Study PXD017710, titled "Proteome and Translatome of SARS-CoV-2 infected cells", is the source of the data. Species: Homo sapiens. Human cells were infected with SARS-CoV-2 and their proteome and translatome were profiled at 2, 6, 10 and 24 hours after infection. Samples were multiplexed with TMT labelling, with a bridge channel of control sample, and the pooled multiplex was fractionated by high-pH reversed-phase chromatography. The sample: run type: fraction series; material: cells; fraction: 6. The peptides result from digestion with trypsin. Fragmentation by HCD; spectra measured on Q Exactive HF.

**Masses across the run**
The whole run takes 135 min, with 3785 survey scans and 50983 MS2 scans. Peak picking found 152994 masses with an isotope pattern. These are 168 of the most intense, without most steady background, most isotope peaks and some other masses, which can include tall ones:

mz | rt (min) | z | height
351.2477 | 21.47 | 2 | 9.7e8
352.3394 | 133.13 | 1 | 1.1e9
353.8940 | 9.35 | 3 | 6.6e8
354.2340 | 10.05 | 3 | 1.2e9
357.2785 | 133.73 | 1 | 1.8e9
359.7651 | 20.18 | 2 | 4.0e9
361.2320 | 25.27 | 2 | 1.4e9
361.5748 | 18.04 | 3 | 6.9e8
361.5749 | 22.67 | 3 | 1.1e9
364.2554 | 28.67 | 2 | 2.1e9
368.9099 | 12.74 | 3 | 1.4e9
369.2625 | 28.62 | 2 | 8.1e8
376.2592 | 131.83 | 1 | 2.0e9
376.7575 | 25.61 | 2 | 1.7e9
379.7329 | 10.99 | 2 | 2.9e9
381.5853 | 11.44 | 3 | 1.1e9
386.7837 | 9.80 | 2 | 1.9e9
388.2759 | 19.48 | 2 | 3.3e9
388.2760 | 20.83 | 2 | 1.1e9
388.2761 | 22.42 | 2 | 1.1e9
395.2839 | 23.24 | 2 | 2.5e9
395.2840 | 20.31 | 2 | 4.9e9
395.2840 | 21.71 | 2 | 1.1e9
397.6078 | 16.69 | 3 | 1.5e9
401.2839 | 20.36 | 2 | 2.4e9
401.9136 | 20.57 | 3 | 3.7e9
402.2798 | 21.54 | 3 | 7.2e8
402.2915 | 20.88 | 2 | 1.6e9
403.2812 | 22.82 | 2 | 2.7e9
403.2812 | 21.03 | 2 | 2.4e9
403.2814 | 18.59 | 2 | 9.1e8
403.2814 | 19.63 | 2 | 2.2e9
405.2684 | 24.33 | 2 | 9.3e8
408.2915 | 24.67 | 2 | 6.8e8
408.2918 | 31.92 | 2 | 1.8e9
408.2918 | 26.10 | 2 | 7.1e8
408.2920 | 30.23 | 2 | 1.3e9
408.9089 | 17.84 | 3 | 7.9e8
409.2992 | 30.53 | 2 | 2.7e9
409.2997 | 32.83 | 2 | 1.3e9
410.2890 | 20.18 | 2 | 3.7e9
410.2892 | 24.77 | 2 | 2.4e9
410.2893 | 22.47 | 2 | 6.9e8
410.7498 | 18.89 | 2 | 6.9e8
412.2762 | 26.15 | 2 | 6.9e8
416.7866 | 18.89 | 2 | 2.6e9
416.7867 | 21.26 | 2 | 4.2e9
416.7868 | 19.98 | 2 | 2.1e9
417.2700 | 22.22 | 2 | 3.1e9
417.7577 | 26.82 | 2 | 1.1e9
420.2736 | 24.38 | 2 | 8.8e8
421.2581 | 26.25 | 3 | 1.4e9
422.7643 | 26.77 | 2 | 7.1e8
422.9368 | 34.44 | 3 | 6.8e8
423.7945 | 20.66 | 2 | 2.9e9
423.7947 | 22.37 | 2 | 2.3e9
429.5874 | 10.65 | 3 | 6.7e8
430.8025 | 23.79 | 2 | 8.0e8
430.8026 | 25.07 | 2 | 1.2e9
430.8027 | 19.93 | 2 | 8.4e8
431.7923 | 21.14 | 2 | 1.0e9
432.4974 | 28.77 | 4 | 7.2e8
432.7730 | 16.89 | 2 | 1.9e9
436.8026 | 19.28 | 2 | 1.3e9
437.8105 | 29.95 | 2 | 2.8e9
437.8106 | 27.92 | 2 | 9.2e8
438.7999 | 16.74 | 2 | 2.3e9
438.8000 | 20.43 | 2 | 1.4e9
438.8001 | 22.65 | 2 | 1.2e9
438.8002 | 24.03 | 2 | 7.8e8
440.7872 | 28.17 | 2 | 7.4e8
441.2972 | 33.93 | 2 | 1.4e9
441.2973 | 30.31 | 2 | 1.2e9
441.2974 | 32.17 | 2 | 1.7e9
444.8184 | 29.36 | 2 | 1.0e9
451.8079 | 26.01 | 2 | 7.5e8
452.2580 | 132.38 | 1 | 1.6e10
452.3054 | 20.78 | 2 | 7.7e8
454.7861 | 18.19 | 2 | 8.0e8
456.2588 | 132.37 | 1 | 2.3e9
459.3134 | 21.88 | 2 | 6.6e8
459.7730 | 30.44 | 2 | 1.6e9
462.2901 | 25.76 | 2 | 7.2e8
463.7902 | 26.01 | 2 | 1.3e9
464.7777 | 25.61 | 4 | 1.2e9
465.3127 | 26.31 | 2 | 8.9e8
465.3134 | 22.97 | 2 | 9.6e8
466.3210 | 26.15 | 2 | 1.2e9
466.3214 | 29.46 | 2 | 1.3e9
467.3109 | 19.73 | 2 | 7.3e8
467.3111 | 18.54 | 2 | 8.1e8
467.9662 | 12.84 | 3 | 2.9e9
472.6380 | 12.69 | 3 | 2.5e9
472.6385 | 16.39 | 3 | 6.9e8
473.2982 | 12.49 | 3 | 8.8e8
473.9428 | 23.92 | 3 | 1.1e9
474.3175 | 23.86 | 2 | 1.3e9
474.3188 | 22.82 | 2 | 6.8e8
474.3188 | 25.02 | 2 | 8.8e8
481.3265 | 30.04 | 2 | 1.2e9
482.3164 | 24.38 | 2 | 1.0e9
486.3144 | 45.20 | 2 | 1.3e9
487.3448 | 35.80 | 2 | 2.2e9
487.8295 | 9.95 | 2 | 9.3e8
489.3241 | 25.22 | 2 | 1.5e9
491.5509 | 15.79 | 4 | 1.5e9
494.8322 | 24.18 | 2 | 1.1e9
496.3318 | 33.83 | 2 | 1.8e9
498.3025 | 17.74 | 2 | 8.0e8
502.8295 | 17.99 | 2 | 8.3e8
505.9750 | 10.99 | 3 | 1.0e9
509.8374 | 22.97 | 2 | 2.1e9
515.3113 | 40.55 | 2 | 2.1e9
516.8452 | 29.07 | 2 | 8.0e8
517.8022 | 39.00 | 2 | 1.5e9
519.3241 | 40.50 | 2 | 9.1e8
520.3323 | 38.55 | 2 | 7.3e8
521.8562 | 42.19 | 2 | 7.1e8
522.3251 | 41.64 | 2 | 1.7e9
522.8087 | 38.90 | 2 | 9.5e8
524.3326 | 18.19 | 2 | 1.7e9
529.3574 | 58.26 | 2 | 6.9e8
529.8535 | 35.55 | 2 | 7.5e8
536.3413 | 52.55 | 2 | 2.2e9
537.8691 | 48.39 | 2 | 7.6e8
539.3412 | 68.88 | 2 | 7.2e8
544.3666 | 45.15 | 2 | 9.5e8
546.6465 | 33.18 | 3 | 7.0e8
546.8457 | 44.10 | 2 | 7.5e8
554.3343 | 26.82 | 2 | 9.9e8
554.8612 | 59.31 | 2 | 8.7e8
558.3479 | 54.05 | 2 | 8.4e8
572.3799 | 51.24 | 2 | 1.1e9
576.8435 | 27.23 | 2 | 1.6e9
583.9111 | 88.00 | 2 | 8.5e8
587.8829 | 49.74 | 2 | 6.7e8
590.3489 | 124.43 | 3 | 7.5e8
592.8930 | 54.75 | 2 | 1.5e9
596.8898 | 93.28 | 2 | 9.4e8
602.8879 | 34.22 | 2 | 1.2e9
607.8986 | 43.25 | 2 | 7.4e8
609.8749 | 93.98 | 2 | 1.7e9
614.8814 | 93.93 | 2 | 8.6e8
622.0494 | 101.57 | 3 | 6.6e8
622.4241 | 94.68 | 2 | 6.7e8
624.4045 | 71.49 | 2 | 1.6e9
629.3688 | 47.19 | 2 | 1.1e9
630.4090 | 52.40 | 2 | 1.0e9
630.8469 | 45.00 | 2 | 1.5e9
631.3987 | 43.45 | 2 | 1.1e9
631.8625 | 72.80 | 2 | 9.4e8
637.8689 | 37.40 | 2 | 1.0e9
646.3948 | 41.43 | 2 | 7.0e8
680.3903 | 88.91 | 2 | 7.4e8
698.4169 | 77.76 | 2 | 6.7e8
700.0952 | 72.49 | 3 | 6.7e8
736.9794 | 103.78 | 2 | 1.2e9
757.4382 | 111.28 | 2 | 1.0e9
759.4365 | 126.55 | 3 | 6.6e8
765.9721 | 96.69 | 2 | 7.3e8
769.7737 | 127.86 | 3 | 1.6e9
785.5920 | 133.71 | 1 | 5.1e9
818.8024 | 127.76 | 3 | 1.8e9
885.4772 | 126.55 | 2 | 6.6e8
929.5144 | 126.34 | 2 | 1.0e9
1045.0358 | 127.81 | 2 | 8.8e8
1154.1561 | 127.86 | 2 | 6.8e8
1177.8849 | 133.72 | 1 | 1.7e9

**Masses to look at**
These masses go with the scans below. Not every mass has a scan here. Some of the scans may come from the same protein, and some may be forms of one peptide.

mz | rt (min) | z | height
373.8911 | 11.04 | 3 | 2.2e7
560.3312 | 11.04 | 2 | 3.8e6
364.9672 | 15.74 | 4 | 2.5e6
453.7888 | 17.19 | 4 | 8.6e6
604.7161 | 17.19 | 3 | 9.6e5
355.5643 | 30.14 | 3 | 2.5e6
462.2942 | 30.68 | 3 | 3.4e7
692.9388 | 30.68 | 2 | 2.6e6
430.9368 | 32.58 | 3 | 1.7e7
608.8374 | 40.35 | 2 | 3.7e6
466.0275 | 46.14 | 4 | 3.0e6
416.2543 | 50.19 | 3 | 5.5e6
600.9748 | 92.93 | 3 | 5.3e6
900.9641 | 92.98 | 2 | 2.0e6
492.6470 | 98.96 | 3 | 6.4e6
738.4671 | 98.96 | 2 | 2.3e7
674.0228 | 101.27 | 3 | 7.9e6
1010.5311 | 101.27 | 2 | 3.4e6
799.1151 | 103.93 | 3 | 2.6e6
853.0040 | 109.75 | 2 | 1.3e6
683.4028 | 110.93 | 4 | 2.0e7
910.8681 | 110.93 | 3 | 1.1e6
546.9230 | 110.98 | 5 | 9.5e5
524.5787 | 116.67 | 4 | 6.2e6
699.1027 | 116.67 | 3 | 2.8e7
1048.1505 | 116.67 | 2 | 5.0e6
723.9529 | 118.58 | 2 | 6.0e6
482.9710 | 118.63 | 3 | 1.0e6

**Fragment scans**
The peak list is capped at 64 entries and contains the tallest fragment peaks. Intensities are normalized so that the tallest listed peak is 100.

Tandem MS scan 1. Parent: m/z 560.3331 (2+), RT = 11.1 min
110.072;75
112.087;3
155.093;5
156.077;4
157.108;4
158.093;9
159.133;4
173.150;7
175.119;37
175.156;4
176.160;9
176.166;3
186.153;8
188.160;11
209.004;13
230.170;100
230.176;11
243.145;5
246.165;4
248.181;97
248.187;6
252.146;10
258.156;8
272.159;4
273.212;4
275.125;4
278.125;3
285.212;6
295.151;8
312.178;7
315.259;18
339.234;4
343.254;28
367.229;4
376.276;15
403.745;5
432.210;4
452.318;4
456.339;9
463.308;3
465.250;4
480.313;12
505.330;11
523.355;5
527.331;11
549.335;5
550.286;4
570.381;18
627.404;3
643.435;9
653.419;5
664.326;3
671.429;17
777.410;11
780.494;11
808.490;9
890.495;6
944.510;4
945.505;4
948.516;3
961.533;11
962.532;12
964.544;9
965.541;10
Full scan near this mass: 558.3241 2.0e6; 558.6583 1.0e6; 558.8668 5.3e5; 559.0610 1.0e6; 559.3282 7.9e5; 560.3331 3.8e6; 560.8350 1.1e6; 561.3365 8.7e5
Peptide matches:
- (tmt)-LLNTHHR (very strong)
Ions assigned: 175.119 y1 | 312.178 y2 | 550.286 y4 | 664.326 y5 | 777.410 y6 | 343.254 b1 | 456.339 b2 | 570.381 b3 | 671.429 b4 | 808.490 b5 | 157.108 y1-H2O | 158.093 y1-NH3 | 295.151 y2-NH3 | 432.210 y3-NH3 | 653.419 b4-H2O | 315.259 a1 | 643.435 a4 | 780.494 a5 | 110.072 imm(H) | 112.087 imm(R-NH3) | 230.170 whole tag

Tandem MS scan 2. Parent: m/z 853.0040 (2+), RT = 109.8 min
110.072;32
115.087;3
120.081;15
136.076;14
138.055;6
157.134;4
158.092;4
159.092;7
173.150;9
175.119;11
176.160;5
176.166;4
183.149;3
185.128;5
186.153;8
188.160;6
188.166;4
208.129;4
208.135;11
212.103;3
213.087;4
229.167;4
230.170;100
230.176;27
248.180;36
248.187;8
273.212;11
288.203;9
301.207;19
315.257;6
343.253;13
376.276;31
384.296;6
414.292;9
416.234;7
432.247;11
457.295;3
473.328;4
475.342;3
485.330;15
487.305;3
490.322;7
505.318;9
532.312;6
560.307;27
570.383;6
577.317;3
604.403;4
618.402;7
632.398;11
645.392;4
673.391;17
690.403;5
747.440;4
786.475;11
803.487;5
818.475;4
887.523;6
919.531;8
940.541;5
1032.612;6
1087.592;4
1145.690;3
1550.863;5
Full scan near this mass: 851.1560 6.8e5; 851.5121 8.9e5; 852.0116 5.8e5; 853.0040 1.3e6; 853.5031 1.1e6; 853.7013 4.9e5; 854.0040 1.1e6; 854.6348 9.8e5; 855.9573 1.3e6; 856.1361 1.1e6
Peptide matches:
- (tmt)-AMQLLTAEIEK(tmt) (very strong)
Ions assigned: 376.276 y1 | 505.318 y2 | 618.402 y3 | 747.440 y4 | 818.475 y5 | 919.531 y6 | 1032.612 y7 | 1145.690 y8 | 301.207 b1 | 432.247 b2 | 560.307 b3 | 673.391 b4 | 786.475 b5 | 887.523 b6 | 1087.592 b8 | 487.305 y2-H2O | 940.541 b7-H2O | 273.212 a1 | 532.312 a3 | 645.392 a4 | 230.170 whole tag

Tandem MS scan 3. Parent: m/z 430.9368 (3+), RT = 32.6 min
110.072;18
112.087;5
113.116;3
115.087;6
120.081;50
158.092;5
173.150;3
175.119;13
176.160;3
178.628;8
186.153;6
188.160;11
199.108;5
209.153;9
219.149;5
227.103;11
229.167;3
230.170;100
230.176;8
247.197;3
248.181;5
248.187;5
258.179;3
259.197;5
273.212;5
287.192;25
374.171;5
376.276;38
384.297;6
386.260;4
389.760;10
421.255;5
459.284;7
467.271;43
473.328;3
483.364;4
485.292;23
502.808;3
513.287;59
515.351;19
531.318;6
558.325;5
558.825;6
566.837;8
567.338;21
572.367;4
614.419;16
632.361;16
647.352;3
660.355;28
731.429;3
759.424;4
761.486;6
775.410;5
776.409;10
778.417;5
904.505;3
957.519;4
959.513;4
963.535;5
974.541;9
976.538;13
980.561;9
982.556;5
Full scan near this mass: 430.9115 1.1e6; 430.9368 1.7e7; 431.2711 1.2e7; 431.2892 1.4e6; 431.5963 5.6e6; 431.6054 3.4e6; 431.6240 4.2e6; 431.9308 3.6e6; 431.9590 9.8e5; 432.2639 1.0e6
Peptide matches:
- (tmt)-GPEFVRK(tmt) (very strong)
Ions assigned: 376.276 y1 | 389.760 y4 2+ | 502.808 y6 2+ | 287.192 b1 | 513.287 b3 | 660.355 b4 | 759.424 b5 | 515.351 y2-NH3 | 258.179 y2-NH3 2+ | 614.419 y3-NH3 | 761.486 y4-NH3 | 259.197 a1 | 485.292 a3 | 632.361 a4 | 731.429 a5 | 374.171 internal PEF | 112.087 imm(R-NH3) | 120.081 imm(F) | 230.170 whole tag

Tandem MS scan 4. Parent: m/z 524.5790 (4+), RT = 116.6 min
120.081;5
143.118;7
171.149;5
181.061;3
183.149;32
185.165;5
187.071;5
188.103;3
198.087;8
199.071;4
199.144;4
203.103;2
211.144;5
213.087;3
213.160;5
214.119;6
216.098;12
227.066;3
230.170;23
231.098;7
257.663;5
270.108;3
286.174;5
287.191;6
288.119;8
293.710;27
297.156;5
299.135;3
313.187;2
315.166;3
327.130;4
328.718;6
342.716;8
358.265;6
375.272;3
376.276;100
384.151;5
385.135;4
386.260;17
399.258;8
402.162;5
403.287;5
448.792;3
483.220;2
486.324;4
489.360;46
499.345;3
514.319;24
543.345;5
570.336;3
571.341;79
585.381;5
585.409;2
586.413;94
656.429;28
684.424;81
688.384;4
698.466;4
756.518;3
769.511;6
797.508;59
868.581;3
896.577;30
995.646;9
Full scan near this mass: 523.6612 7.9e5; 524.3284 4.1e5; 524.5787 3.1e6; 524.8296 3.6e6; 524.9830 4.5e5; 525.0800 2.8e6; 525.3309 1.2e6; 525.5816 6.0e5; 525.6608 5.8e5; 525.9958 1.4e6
Peptide matches:
- (tmt)-GVQGIIVVNTEGIPIK(tmt) (very strong)
Ions assigned: 376.276 y1 | 489.360 y2 | 586.413 y3 | 293.710 y3 2+ | 756.518 y5 | 287.191 b1 | 386.260 b2 | 514.319 b3 | 571.341 b4 | 684.424 b5 | 797.508 b6 | 896.577 b7 | 995.646 b8 | 358.265 a2 | 486.324 a3 | 543.345 a4 | 656.429 a5 | 769.511 a6 | 868.581 a7 | 171.149 internal VV-CO | 183.149 internal IP-CO | 185.165 internal IV-CO | 187.071 internal EG | 188.103 internal NT-CO | 198.087 internal NT-H2O | 199.144 internal VV | 203.103 internal TE-CO | 211.144 internal IP | 213.087 internal TE-H2O | 213.160 internal IV | 214.119 internal VN | 216.098 internal NT | 231.098 internal TE | 270.108 internal TEG-H2O | 288.119 internal TEG | 297.156 internal VNT-H2O | 313.187 internal VVN | 315.166 internal VNT | 402.162 internal NTEG | 230.170 whole tag

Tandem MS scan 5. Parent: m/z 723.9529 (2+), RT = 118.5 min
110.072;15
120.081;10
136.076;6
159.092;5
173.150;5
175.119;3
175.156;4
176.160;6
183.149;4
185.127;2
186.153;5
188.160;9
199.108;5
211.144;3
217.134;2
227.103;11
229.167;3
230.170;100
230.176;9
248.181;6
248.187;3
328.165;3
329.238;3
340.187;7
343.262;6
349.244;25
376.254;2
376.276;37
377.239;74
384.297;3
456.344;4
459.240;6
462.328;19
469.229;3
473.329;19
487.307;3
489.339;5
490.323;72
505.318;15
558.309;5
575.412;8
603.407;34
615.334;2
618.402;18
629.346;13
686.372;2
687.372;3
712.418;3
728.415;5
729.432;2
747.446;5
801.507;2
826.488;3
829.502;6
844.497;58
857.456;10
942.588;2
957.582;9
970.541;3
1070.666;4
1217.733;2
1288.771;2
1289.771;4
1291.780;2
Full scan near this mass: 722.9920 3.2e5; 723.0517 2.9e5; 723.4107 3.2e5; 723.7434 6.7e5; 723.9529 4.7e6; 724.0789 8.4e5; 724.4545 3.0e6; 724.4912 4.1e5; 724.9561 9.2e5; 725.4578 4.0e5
Peptide matches:
- (tmt)-FLLPELEK(tmt) (very strong)
Ions assigned: 376.276 y1 | 505.318 y2 | 618.402 y3 | 747.446 y4 | 844.497 y5 | 957.582 y6 | 1070.666 y7 | 377.239 b1 | 490.323 b2 | 603.407 b3 | 829.502 b5 | 942.588 b6 | 487.307 y2-H2O | 729.432 y4-H2O | 826.488 y5-H2O | 349.244 a1 | 462.328 a2 | 575.412 a3 | 801.507 a5 | 183.149 internal LP-CO | 199.108 internal PE-CO | 211.144 internal LP | 227.103 internal PE | 340.187 internal LPE | 469.229 internal PELE | 120.081 imm(F) | 230.170 whole tag

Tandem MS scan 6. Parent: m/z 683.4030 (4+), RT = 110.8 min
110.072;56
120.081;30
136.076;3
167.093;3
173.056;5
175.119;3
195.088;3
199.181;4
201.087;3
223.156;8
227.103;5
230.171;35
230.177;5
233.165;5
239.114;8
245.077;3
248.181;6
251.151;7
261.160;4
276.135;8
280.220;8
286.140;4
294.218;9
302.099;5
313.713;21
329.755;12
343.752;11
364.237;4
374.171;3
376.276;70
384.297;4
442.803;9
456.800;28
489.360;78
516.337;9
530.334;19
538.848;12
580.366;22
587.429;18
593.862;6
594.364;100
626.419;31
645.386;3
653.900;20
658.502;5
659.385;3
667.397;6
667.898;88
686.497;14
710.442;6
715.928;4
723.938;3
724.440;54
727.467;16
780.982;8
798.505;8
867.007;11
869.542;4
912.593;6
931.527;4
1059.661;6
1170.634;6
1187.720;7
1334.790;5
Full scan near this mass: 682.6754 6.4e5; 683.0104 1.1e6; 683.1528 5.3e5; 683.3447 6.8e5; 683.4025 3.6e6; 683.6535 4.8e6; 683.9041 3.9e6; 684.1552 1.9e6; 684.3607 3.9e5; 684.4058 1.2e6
Peptide matches:
- (tmt)-K(tmt)VPEFQFLIGDEAATHLK(tmt) (very strong)
Ions assigned: 376.276 y1 | 489.360 y2 | 626.419 y3 | 313.713 y3 2+ | 727.467 y4 | 364.237 y4 2+ | 798.505 y5 | 869.542 y6 | 1170.634 y9 | 587.429 b1 | 294.218 b1 2+ | 686.497 b2 | 343.752 b2 2+ | 912.593 b4 | 456.800 b4 2+ | 1059.661 b5 | 530.334 b5 2+ | 1187.720 b6 | 594.364 b6 2+ | 1334.790 b7 | 667.898 b7 2+ | 724.440 b8 2+ | 780.982 b9 2+ | 867.007 b11 2+ | 931.527 b12 2+ | 710.442 y4-NH3 | 659.385 b7-NH3 2+ | 715.928 b8-NH3 2+ | 658.502 a2 | 173.056 internal GD | 201.087 internal EA | 223.156 internal HL-CO | 227.103 internal PE | 233.165 internal FL-CO | 239.114 internal TH | 245.077 internal DE | 251.151 internal HL | 261.160 internal FL | 276.135 internal FQ | 286.140 internal IGD | 302.099 internal GDE | 374.171 internal PEF | 110.072 imm(H) | 120.081 imm(F) | 230.171 whole tag

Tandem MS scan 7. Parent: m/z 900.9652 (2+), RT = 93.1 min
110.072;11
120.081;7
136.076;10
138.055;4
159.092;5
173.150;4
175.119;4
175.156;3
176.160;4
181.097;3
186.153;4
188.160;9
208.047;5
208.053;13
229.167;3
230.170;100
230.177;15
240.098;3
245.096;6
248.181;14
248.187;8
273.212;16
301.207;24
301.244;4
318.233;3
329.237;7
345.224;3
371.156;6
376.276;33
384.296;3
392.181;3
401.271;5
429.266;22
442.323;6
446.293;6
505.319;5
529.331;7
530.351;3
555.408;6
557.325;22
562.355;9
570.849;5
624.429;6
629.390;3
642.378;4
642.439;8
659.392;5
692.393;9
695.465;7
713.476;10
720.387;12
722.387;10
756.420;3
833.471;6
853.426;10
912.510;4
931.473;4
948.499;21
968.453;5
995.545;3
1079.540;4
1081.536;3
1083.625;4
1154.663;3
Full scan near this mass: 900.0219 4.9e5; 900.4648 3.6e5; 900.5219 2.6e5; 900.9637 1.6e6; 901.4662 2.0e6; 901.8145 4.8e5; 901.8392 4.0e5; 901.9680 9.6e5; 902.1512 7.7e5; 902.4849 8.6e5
Peptide matches:
- (tmt)-AQQYLDMC(cam)WK(tmt) (very strong)
Ions assigned: 376.276 y1 | 562.355 y2 | 722.387 y3 | 853.426 y4 | 968.453 y5 | 1081.536 y6 | 301.207 b1 | 429.266 b2 | 557.325 b3 | 720.387 b4 | 833.471 b5 | 948.499 b6 | 1079.540 b7 | 931.473 b6-NH3 | 273.212 a1 | 401.271 a2 | 529.331 a3 | 692.393 a4 | 392.181 internal YLD | 136.076 imm(Y) | 159.092 imm(W) | 230.170 whole tag

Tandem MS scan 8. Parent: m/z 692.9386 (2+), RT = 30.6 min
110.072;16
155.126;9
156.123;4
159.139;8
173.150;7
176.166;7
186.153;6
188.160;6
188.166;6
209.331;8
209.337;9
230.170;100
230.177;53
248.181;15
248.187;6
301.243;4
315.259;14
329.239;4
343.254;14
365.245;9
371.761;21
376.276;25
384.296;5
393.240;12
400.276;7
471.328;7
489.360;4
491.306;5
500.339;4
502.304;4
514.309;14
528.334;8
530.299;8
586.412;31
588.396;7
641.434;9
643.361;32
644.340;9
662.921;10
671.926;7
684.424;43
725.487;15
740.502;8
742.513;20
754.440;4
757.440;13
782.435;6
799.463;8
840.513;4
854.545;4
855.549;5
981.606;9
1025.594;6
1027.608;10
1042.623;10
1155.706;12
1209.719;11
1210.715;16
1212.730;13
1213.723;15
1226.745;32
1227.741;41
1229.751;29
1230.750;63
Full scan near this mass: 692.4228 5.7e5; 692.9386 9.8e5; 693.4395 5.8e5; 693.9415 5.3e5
Peptide matches:
- (tmt)-LGQDRPIK(tmt) (very strong)
Ions assigned: 376.276 y1 | 489.360 y2 | 586.412 y3 | 742.513 y4 | 371.761 y4 2+ | 1042.623 y7 | 343.254 b1 | 400.276 b2 | 528.334 b3 | 643.361 b4 | 799.463 b5 | 725.487 y4-NH3 | 840.513 y5-NH3 | 1025.594 y7-NH3 | 782.435 b5-NH3 | 315.259 a1 | 500.339 a3 | 684.424 precursor-NH3 2+ | 230.170 whole tag

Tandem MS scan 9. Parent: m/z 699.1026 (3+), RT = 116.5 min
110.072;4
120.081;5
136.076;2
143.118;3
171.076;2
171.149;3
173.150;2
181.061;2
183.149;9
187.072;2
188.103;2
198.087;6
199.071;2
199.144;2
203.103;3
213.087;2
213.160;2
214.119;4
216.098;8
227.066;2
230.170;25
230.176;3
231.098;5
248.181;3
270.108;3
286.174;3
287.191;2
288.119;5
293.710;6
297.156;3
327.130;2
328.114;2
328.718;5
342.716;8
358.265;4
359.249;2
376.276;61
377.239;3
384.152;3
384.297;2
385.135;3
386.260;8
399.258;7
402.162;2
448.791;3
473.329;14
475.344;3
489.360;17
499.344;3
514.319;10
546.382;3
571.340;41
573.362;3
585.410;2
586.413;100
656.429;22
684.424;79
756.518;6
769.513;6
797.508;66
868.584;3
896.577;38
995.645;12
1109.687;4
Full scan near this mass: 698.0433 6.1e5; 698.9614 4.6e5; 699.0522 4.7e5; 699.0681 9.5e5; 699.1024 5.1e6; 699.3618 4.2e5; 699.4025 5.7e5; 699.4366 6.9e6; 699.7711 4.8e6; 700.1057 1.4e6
Same neutral mass as scan 4, in a different charge state and at about the same time. Shared peaks include that scan's b6, b7, b8, y1, y2, y3, y3 2+ and y5.
Peptide matches:
- (tmt)-GVQGIIVVNTEGIPIK(tmt) (very strong)
Ions assigned: 376.276 y1 | 489.360 y2 | 586.413 y3 | 293.710 y3 2+ | 756.518 y5 | 287.191 b1 | 386.260 b2 | 514.319 b3 | 571.340 b4 | 684.424 b5 | 797.508 b6 | 896.577 b7 | 995.645 b8 | 1109.687 b9 | 359.249 y1-NH3 | 358.265 a2 | 656.429 a5 | 769.513 a6 | 868.584 a7 | 171.149 internal VV-CO | 187.072 internal EG | 188.103 internal NT-CO | 198.087 internal NT-H2O | 199.144 internal VV | 203.103 internal TE-CO | 213.087 internal TE-H2O | 213.160 internal IV | 214.119 internal VN | 216.098 internal NT | 231.098 internal TE | 270.108 internal TEG-H2O | 288.119 internal TEG | 402.162 internal NTEG | 230.170 whole tag

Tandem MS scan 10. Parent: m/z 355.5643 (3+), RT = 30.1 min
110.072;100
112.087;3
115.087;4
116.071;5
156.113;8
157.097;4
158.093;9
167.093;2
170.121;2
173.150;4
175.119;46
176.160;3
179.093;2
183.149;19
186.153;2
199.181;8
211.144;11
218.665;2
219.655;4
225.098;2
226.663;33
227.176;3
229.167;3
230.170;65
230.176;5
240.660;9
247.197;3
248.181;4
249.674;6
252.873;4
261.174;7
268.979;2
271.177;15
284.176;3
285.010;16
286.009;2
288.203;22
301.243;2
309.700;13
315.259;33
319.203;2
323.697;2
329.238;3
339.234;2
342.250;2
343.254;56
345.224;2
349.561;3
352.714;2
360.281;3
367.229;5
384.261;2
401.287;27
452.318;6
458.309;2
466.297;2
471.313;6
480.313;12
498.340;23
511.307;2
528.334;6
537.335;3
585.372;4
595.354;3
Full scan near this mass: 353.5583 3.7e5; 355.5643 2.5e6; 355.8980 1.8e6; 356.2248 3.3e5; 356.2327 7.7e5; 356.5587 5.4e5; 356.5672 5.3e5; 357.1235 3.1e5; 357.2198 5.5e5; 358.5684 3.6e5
Peptide matches:
- (tmt)-IHSPIIR (very strong)
Ions assigned: 175.119 y1 | 288.203 y2 | 401.287 y3 | 498.340 y4 | 249.674 y4 2+ | 585.372 y5 | 343.254 b1 | 480.313 b2 | 240.660 b2 2+ | 284.176 b3 2+ | 158.093 y1-NH3 | 271.177 y2-NH3 | 384.261 y3-NH3 | 352.714 y6-H2O 2+ | 323.697 b4-H2O 2+ | 315.259 a1 | 452.318 a2 | 349.561 precursor-H2O 3+ | 183.149 internal PI-CO | 199.181 internal II-CO | 211.144 internal PI | 225.098 internal HS | 227.176 internal II | 110.072 imm(H) | 112.087 imm(R-NH3) | 230.170 whole tag

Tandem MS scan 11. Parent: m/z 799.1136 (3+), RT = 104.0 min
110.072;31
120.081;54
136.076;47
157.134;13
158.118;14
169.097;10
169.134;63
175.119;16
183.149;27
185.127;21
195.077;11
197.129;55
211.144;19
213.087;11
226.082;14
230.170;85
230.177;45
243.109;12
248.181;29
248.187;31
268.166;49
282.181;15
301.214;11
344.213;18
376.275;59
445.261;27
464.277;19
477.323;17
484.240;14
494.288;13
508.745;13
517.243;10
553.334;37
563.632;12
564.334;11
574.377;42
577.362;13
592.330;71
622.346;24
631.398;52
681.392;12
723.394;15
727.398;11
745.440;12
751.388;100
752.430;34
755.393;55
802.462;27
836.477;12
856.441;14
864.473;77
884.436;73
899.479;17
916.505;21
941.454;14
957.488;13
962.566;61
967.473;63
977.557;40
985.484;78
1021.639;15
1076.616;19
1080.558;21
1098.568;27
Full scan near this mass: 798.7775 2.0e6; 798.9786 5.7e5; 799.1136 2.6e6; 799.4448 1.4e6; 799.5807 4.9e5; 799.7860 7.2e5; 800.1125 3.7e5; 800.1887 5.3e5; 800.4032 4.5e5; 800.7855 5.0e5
Peptide matches:
- (tmt)-NTFYETLPVAINGNGPTK(tmt) isolated at M+1 (strong)
Ions assigned: 376.275 y1 | 477.323 y2 | 574.377 y3 | 631.398 y4 | 745.440 y5 | 802.462 y6 | 916.505 y7 | 344.213 b1 | 445.261 b2 | 592.330 b3 | 755.393 b4 | 884.436 b5 | 985.484 b6 | 1098.568 b7 | 899.479 y7-NH3 | 967.473 b6-H2O | 1080.558 b7-H2O | 564.334 a3 | 727.398 a4 | 856.441 a5 | 957.488 a6 | 157.134 internal AI-CO | 169.134 internal PV-CO | 183.149 internal LP-CO | 185.127 internal AI | 197.129 internal PV | 211.144 internal LP | 268.166 internal PVA | 120.081 imm(F) | 136.076 imm(Y) | 230.170 whole tag

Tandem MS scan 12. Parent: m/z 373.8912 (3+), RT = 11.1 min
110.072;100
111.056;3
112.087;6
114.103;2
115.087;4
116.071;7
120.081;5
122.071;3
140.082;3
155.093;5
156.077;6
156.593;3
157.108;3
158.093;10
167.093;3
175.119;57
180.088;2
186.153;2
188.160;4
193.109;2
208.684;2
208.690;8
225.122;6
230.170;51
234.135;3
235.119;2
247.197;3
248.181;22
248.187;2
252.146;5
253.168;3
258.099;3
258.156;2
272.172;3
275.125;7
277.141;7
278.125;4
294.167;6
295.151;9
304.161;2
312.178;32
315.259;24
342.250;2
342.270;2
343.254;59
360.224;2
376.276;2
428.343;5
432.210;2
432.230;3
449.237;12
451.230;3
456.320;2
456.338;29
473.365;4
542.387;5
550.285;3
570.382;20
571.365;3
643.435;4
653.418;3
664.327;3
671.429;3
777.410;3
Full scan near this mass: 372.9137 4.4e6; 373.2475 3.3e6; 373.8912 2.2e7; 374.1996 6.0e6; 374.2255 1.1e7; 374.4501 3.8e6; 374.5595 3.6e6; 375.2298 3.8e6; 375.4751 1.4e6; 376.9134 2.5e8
Same neutral mass as scan 1, at another charge and at about the same time. Shared peaks include that scan's b2, b3, b4, y1, y2, y4, y5 and y6.
Peptide matches:
- (tmt)-LLNTHHR (very strong)
Ions assigned: 175.119 y1 | 312.178 y2 | 156.593 y2 2+ | 449.237 y3 | 225.122 y3 2+ | 550.285 y4 | 664.327 y5 | 777.410 y6 | 343.254 b1 | 456.338 b2 | 570.382 b3 | 671.429 b4 | 157.108 y1-H2O | 158.093 y1-NH3 | 294.167 y2-H2O | 295.151 y2-NH3 | 432.210 y3-NH3 | 653.418 b4-H2O | 315.259 a1 | 428.343 a2 | 542.387 a3 | 643.435 a4 | 275.125 internal HH | 110.072 imm(H) | 112.087 imm(R-NH3) | 230.170 whole tag

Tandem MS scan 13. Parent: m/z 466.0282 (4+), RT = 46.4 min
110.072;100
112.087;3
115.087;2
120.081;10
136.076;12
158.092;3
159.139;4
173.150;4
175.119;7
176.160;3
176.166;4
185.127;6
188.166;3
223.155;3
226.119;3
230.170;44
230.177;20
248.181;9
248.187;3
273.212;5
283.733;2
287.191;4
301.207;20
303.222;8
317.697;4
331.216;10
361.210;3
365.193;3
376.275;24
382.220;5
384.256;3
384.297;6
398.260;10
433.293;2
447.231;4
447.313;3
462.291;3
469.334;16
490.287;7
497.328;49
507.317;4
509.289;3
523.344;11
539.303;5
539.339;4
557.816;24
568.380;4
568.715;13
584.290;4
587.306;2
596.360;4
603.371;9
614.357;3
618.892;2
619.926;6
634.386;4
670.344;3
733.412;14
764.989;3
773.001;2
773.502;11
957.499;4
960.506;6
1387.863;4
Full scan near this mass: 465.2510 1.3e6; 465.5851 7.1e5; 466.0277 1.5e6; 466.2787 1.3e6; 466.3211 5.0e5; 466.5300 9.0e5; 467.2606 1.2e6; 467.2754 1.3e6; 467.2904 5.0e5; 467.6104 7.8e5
Peptide matches:
- (tmt)-APVHLPQRPEMK(tmt) (very strong)
Ions assigned: 376.275 y1 | 507.317 y2 | 733.412 y4 | 509.289 y6 2+ | 557.816 y7 2+ | 614.357 y8 2+ | 301.207 b1 | 398.260 b2 | 497.328 b3 | 634.386 b4 | 317.697 b4 2+ | 490.287 y2-NH3 | 273.212 a1 | 469.334 a3 | 226.119 internal PQ | 382.220 internal PQR | 110.072 imm(H) | 112.087 imm(R-NH3) | 230.170 whole tag

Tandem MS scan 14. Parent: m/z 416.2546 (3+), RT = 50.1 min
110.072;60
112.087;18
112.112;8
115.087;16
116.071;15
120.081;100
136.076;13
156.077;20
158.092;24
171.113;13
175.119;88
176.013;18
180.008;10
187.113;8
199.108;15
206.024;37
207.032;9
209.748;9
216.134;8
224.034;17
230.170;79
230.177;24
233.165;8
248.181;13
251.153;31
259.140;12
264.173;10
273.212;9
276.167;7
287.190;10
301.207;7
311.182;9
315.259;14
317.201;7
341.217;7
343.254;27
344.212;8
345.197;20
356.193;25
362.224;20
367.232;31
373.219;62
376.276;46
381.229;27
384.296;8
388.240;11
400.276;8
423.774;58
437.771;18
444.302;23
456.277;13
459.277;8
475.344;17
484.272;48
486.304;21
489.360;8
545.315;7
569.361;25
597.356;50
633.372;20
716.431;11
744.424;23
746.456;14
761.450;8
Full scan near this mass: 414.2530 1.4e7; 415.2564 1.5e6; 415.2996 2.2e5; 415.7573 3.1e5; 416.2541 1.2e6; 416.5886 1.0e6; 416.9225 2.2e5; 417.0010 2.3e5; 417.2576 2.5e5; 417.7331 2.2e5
Peptide matches:
- (tmt)-DRLFLPTR (very strong)
Ions assigned: 175.119 y1 | 276.167 y2 | 373.219 y3 | 187.113 y3 2+ | 486.304 y4 | 633.372 y5 | 746.456 y6 | 345.197 b1 | 251.153 b2 2+ | 761.450 b4 | 381.229 b4 2+ | 437.771 b5 2+ | 158.092 y1-NH3 | 259.140 y2-NH3 | 356.193 y3-NH3 | 484.272 b2-NH3 | 597.356 b3-NH3 | 744.424 b4-NH3 | 317.201 a1 | 171.113 internal PT-CO | 199.108 internal PT | 112.087 imm(R-NH3) | 120.081 imm(F) | 230.170 whole tag

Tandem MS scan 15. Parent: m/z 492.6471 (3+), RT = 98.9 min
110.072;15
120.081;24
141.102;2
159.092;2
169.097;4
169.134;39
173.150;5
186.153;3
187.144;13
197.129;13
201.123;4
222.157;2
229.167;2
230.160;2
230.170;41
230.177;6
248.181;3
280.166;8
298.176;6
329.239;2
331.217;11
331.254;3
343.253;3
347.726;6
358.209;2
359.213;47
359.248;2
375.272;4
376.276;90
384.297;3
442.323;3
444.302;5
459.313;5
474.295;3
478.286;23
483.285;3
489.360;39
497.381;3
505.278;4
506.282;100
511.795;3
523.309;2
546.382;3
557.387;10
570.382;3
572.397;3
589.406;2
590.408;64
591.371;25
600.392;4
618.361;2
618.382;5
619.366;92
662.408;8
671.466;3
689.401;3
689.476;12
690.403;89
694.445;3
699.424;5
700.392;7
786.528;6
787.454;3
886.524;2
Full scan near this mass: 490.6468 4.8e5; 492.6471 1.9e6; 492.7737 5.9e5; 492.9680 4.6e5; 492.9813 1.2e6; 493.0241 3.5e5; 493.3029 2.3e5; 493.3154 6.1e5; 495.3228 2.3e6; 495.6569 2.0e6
Peptide matches:
- (tmt)-EFIAPVTLK(tmt) (very strong)
Ions assigned: 376.276 y1 | 489.360 y2 | 590.408 y3 | 689.476 y4 | 786.528 y5 | 359.213 b1 | 506.282 b2 | 619.366 b3 | 690.403 b4 | 787.454 b5 | 886.524 b6 | 359.248 y1-NH3 | 572.397 y3-H2O | 671.466 y4-H2O | 331.217 a1 | 478.286 a2 | 591.371 a3 | 662.408 a4 | 141.102 internal AP-CO | 169.097 internal AP | 169.134 internal PV-CO | 197.129 internal PV | 201.123 internal VT | 280.166 internal PVT-H2O | 298.176 internal PVT | 120.081 imm(F) | 230.170 whole tag

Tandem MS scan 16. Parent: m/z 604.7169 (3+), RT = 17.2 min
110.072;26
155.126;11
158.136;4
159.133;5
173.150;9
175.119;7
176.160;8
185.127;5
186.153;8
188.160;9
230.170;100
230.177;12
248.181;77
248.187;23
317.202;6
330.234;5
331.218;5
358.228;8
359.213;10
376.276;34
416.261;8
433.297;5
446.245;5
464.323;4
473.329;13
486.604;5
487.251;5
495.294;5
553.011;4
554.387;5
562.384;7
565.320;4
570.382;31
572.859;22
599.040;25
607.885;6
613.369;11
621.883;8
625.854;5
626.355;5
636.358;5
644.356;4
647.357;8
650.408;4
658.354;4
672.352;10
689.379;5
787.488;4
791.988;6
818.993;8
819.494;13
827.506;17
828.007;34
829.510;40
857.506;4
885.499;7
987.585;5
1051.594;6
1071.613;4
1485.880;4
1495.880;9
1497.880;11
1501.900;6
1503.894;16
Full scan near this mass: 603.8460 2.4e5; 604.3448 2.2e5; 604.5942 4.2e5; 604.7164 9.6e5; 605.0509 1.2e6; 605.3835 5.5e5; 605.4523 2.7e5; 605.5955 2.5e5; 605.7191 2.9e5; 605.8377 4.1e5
Peptide matches:
- (tmt)-ESSRPVK(tmt)PPK(tmt) (very strong)
Ions assigned: 376.276 y1 | 473.329 y2 | 570.382 y3 | 464.323 y4 2+ | 562.384 y6 2+ | 359.213 b1 | 446.245 b2 | 689.379 b4 | 885.499 b6 | 621.883 b7 2+ | 672.352 b4-NH3 | 613.369 b7-NH3 2+ | 331.218 a1 | 857.506 a6 | 599.040 precursor-NH3 3+ | 554.387 internal PVK(tmt) | 230.170 whole tag

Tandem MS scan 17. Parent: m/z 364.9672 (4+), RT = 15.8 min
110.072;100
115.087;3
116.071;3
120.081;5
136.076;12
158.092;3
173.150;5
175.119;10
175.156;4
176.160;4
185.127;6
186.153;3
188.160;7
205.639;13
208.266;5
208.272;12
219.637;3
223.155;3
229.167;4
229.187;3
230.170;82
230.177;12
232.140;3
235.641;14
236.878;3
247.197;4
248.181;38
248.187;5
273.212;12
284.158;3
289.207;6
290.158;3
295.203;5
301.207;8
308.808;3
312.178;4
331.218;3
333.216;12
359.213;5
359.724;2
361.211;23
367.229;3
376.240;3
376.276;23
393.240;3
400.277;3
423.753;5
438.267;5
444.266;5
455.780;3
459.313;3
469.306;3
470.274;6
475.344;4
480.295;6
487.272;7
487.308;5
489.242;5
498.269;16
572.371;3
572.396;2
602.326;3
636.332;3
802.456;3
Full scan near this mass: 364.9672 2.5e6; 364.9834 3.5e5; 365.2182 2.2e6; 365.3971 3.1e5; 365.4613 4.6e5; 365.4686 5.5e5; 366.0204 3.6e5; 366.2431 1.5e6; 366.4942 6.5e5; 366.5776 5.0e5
Peptide matches:
- (tmt)-MHLQEGRK(tmt) (strong)
Ions assigned: 376.276 y1 | 295.203 y3 2+ | 359.724 y4 2+ | 423.753 y5 2+ | 480.295 y6 2+ | 361.211 b1 | 498.269 b2 | 572.371 y3-NH3 | 333.216 a1 | 470.274 a2 | 110.072 imm(H) | 230.170 whole tag

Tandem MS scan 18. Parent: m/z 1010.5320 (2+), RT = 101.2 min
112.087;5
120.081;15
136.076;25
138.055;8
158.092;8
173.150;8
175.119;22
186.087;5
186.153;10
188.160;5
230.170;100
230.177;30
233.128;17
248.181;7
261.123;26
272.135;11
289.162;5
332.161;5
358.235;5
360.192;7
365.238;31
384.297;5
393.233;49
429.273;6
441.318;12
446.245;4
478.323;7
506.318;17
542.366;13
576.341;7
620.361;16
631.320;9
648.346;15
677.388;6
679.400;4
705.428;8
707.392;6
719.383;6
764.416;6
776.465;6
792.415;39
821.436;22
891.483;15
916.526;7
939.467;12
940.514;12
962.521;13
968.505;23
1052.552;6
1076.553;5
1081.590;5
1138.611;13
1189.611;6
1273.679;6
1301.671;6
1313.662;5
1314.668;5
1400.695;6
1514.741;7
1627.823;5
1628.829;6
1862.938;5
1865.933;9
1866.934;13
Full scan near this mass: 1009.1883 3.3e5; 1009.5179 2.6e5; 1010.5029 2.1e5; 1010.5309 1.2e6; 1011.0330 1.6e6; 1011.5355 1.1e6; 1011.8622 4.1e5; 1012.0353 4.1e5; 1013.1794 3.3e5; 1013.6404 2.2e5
Peptide matches:
- (tmt)-YLNSGGFIGYAPYVNR (very strong)
Ions assigned: 175.119 y1 | 289.162 y2 | 648.346 y5 | 719.383 y6 | 939.467 y8 | 1052.552 y9 | 1313.662 y12 | 1400.695 y13 | 1514.741 y14 | 1627.823 y15 | 393.233 b1 | 506.318 b2 | 620.361 b3 | 707.392 b4 | 764.416 b5 | 821.436 b6 | 968.505 b7 | 1081.590 b8 | 1138.611 b9 | 1301.671 b10 | 158.092 y1-NH3 | 272.135 y2-NH3 | 631.320 y5-NH3 | 365.238 a1 | 478.323 a2 | 679.400 a4 | 940.514 a7 | 1273.679 a10 | 233.128 internal PY-CO | 261.123 internal PY | 332.161 internal YAP | 360.192 internal PYV | 112.087 imm(R-NH3) | 120.081 imm(F) | 136.076 imm(Y) | 230.170 whole tag | 1314.668 y12 isotope | 1628.829 y15 isotope

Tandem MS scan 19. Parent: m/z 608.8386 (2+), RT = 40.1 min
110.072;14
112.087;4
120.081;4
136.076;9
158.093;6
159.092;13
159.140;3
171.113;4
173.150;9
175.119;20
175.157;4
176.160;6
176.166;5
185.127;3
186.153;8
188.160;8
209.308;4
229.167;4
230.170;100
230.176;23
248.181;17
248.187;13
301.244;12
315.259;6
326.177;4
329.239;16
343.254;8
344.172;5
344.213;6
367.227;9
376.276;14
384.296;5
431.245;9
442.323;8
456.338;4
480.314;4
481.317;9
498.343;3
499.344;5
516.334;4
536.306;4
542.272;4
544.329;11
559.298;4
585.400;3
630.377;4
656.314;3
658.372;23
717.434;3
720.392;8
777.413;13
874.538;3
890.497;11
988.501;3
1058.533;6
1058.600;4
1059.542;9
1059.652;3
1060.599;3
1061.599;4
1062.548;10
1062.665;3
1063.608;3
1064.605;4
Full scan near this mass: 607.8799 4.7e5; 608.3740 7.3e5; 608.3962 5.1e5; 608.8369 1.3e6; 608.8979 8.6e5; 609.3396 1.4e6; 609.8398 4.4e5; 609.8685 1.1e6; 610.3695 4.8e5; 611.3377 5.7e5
Peptide matches:
- (tmt)-NSLNPTWR (very strong)
Ions assigned: 175.119 y1 | 559.298 y4 | 344.213 b1 | 431.245 b2 | 544.329 b3 | 658.372 b4 | 158.093 y1-NH3 | 344.172 y2-NH3 | 542.272 y4-NH3 | 656.314 y5-NH3 | 516.334 a3 | 630.377 a4 | 112.087 imm(R-NH3) | 159.092 imm(W) | 230.170 whole tag

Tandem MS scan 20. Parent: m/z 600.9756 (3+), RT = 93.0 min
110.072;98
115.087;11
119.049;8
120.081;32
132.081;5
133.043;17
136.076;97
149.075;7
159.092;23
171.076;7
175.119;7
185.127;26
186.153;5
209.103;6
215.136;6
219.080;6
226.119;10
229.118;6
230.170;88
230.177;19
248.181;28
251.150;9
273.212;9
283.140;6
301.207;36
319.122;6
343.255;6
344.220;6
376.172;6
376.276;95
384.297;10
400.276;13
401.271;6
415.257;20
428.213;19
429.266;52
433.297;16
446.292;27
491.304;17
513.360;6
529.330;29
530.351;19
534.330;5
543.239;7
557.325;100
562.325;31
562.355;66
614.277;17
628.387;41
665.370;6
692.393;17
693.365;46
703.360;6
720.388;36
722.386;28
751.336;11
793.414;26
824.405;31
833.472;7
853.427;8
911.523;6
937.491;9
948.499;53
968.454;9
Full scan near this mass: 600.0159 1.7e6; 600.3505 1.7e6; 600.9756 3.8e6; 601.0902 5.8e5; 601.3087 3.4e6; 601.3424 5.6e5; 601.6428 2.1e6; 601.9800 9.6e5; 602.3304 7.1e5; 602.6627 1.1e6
The same neutral mass as scan 7, at another charge and at about the same time. Shared peaks include scan 7's b4, b5, b6, y1, y2, y3, y4 and y5.
Peptide matches:
- (tmt)-AQQYLDMC(cam)WK(tmt) (very strong)
Ions assigned: 376.276 y1 | 562.355 y2 | 722.386 y3 | 853.427 y4 | 968.454 y5 | 301.207 b1 | 429.266 b2 | 557.325 b3 | 720.388 b4 | 833.472 b5 | 948.499 b6 | 703.360 b4-NH3 | 273.212 a1 | 401.271 a2 | 529.330 a3 | 692.393 a4 | 229.118 internal LD | 133.043 imm(C(cam)) | 136.076 imm(Y) | 159.092 imm(W) | 230.170 whole tag

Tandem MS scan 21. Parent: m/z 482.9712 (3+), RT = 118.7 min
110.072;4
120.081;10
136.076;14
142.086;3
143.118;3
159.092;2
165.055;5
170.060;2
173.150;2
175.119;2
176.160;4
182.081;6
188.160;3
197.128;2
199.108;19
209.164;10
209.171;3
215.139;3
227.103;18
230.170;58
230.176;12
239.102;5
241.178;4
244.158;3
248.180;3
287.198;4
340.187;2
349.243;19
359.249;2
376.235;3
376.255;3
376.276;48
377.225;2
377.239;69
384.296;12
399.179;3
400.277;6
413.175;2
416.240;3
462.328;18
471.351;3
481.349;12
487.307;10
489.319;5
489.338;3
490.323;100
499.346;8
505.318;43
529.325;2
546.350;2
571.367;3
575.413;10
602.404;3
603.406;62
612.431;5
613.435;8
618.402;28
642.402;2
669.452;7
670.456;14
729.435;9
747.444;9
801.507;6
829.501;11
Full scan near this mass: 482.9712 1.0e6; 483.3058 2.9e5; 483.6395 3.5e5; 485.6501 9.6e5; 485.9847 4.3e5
Same neutral mass as scan 5, in a different charge state and at about the same time. Recurring here: that scan's b1, b2, b3, b5, y1, y2, y3 and y4.
Peptide matches:
- (tmt)-FLLPELEK(tmt) (very strong)
Ions assigned: 376.276 y1 | 505.318 y2 | 618.402 y3 | 747.444 y4 | 377.239 b1 | 490.323 b2 | 603.406 b3 | 829.501 b5 | 359.249 y1-NH3 | 487.307 y2-H2O | 244.158 y2-H2O 2+ | 729.435 y4-H2O | 349.243 a1 | 462.328 a2 | 575.413 a3 | 801.507 a5 | 199.108 internal PE-CO | 227.103 internal PE | 340.187 internal LPE | 120.081 imm(F) | 230.170 whole tag

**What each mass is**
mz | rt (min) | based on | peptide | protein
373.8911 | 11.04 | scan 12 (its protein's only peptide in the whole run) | (tmt)-LLNTHHR | SDF2L1 (rests on one peptide)
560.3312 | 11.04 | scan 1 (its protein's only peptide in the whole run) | (tmt)-LLNTHHR | SDF2L1 (rests on one peptide)
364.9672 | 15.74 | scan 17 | (tmt)-MHLQEGRK(tmt) | FNBP1L
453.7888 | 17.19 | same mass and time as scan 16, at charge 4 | (tmt)-ESSRPVK(tmt)PPK(tmt) | BRD4
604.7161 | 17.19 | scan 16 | (tmt)-ESSRPVK(tmt)PPK(tmt) | BRD4
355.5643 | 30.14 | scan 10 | (tmt)-IHSPIIR | BRD4
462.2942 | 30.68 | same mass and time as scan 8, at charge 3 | (tmt)-LGQDRPIK(tmt) | TBL1XR1
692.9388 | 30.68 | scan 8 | (tmt)-LGQDRPIK(tmt) | TBL1XR1
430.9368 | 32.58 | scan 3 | (tmt)-GPEFVRK(tmt) | SRRT
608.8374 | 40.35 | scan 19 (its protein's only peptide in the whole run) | (tmt)-NSLNPTWR | UVRAG (rests on one peptide)
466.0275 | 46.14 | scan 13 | (tmt)-APVHLPQRPEMK(tmt) | BRD4
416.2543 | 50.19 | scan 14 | (tmt)-DRLFLPTR | MPI
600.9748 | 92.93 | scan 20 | (tmt)-AQQYLDMC(cam)WK(tmt) | FNBP1L
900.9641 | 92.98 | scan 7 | (tmt)-AQQYLDMC(cam)WK(tmt) | FNBP1L
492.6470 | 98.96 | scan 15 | (tmt)-EFIAPVTLK(tmt) | PLOD2
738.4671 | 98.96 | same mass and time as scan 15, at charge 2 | (tmt)-EFIAPVTLK(tmt) | PLOD2
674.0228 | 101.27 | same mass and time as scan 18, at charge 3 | (tmt)-YLNSGGFIGYAPYVNR | PLOD2
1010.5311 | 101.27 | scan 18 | (tmt)-YLNSGGFIGYAPYVNR | PLOD2
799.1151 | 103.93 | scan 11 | (tmt)-NTFYETLPVAINGNGPTK(tmt) isolated at M+1 | PLOD2
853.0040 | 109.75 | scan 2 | (tmt)-AMQLLTAEIEK(tmt) | KHDRBS1
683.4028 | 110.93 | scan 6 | (tmt)-K(tmt)VPEFQFLIGDEAATHLK(tmt) | MPI
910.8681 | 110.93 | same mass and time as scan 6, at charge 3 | (tmt)-K(tmt)VPEFQFLIGDEAATHLK(tmt) | MPI
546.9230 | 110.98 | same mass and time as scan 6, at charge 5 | (tmt)-K(tmt)VPEFQFLIGDEAATHLK(tmt) | MPI
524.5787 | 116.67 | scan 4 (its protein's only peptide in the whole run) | (tmt)-GVQGIIVVNTEGIPIK(tmt) | DYNLRB1 (rests on one peptide)
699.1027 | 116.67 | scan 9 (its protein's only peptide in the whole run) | (tmt)-GVQGIIVVNTEGIPIK(tmt) | DYNLRB1 (rests on one peptide)
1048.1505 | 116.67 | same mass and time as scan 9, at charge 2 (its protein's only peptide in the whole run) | (tmt)-GVQGIIVVNTEGIPIK(tmt) | DYNLRB1 (rests on one peptide)
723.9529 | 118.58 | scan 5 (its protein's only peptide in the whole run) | (tmt)-FLLPELEK(tmt) | FGD4 (or a close relative) (rests on one peptide)
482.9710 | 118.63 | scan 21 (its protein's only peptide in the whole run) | (tmt)-FLLPELEK(tmt) | FGD4 (or a close relative) (rests on one peptide)

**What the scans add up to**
- Scans 6 and 14: 2 peptides of Mannose-6-phosphate isomerase (MPI, P34949). These scans cover residues 163-180 and 321-328 of its 423 residues.
- Scans 7, 17 and 20: 2 peptides of Formin-binding protein 1-like (FNBP1L, Q5T0N5). These scans cover residues 114-131 of its 605 residues.
- Scans 10, 13 and 16: 3 peptides of Bromodomain-containing protein 4 (BRD4, O60885). These scans cover residues 323-332, 1115-1121 and 1142-1153 of its 1362 residues.
- Scans 11, 15 and 18: 3 peptides of Procollagen-lysine,2-oxoglutarate 5-dioxygenase 2 (PLOD2, O00469). These scans cover residues 163-178, 242-259 and 628-636 of its 737 residues.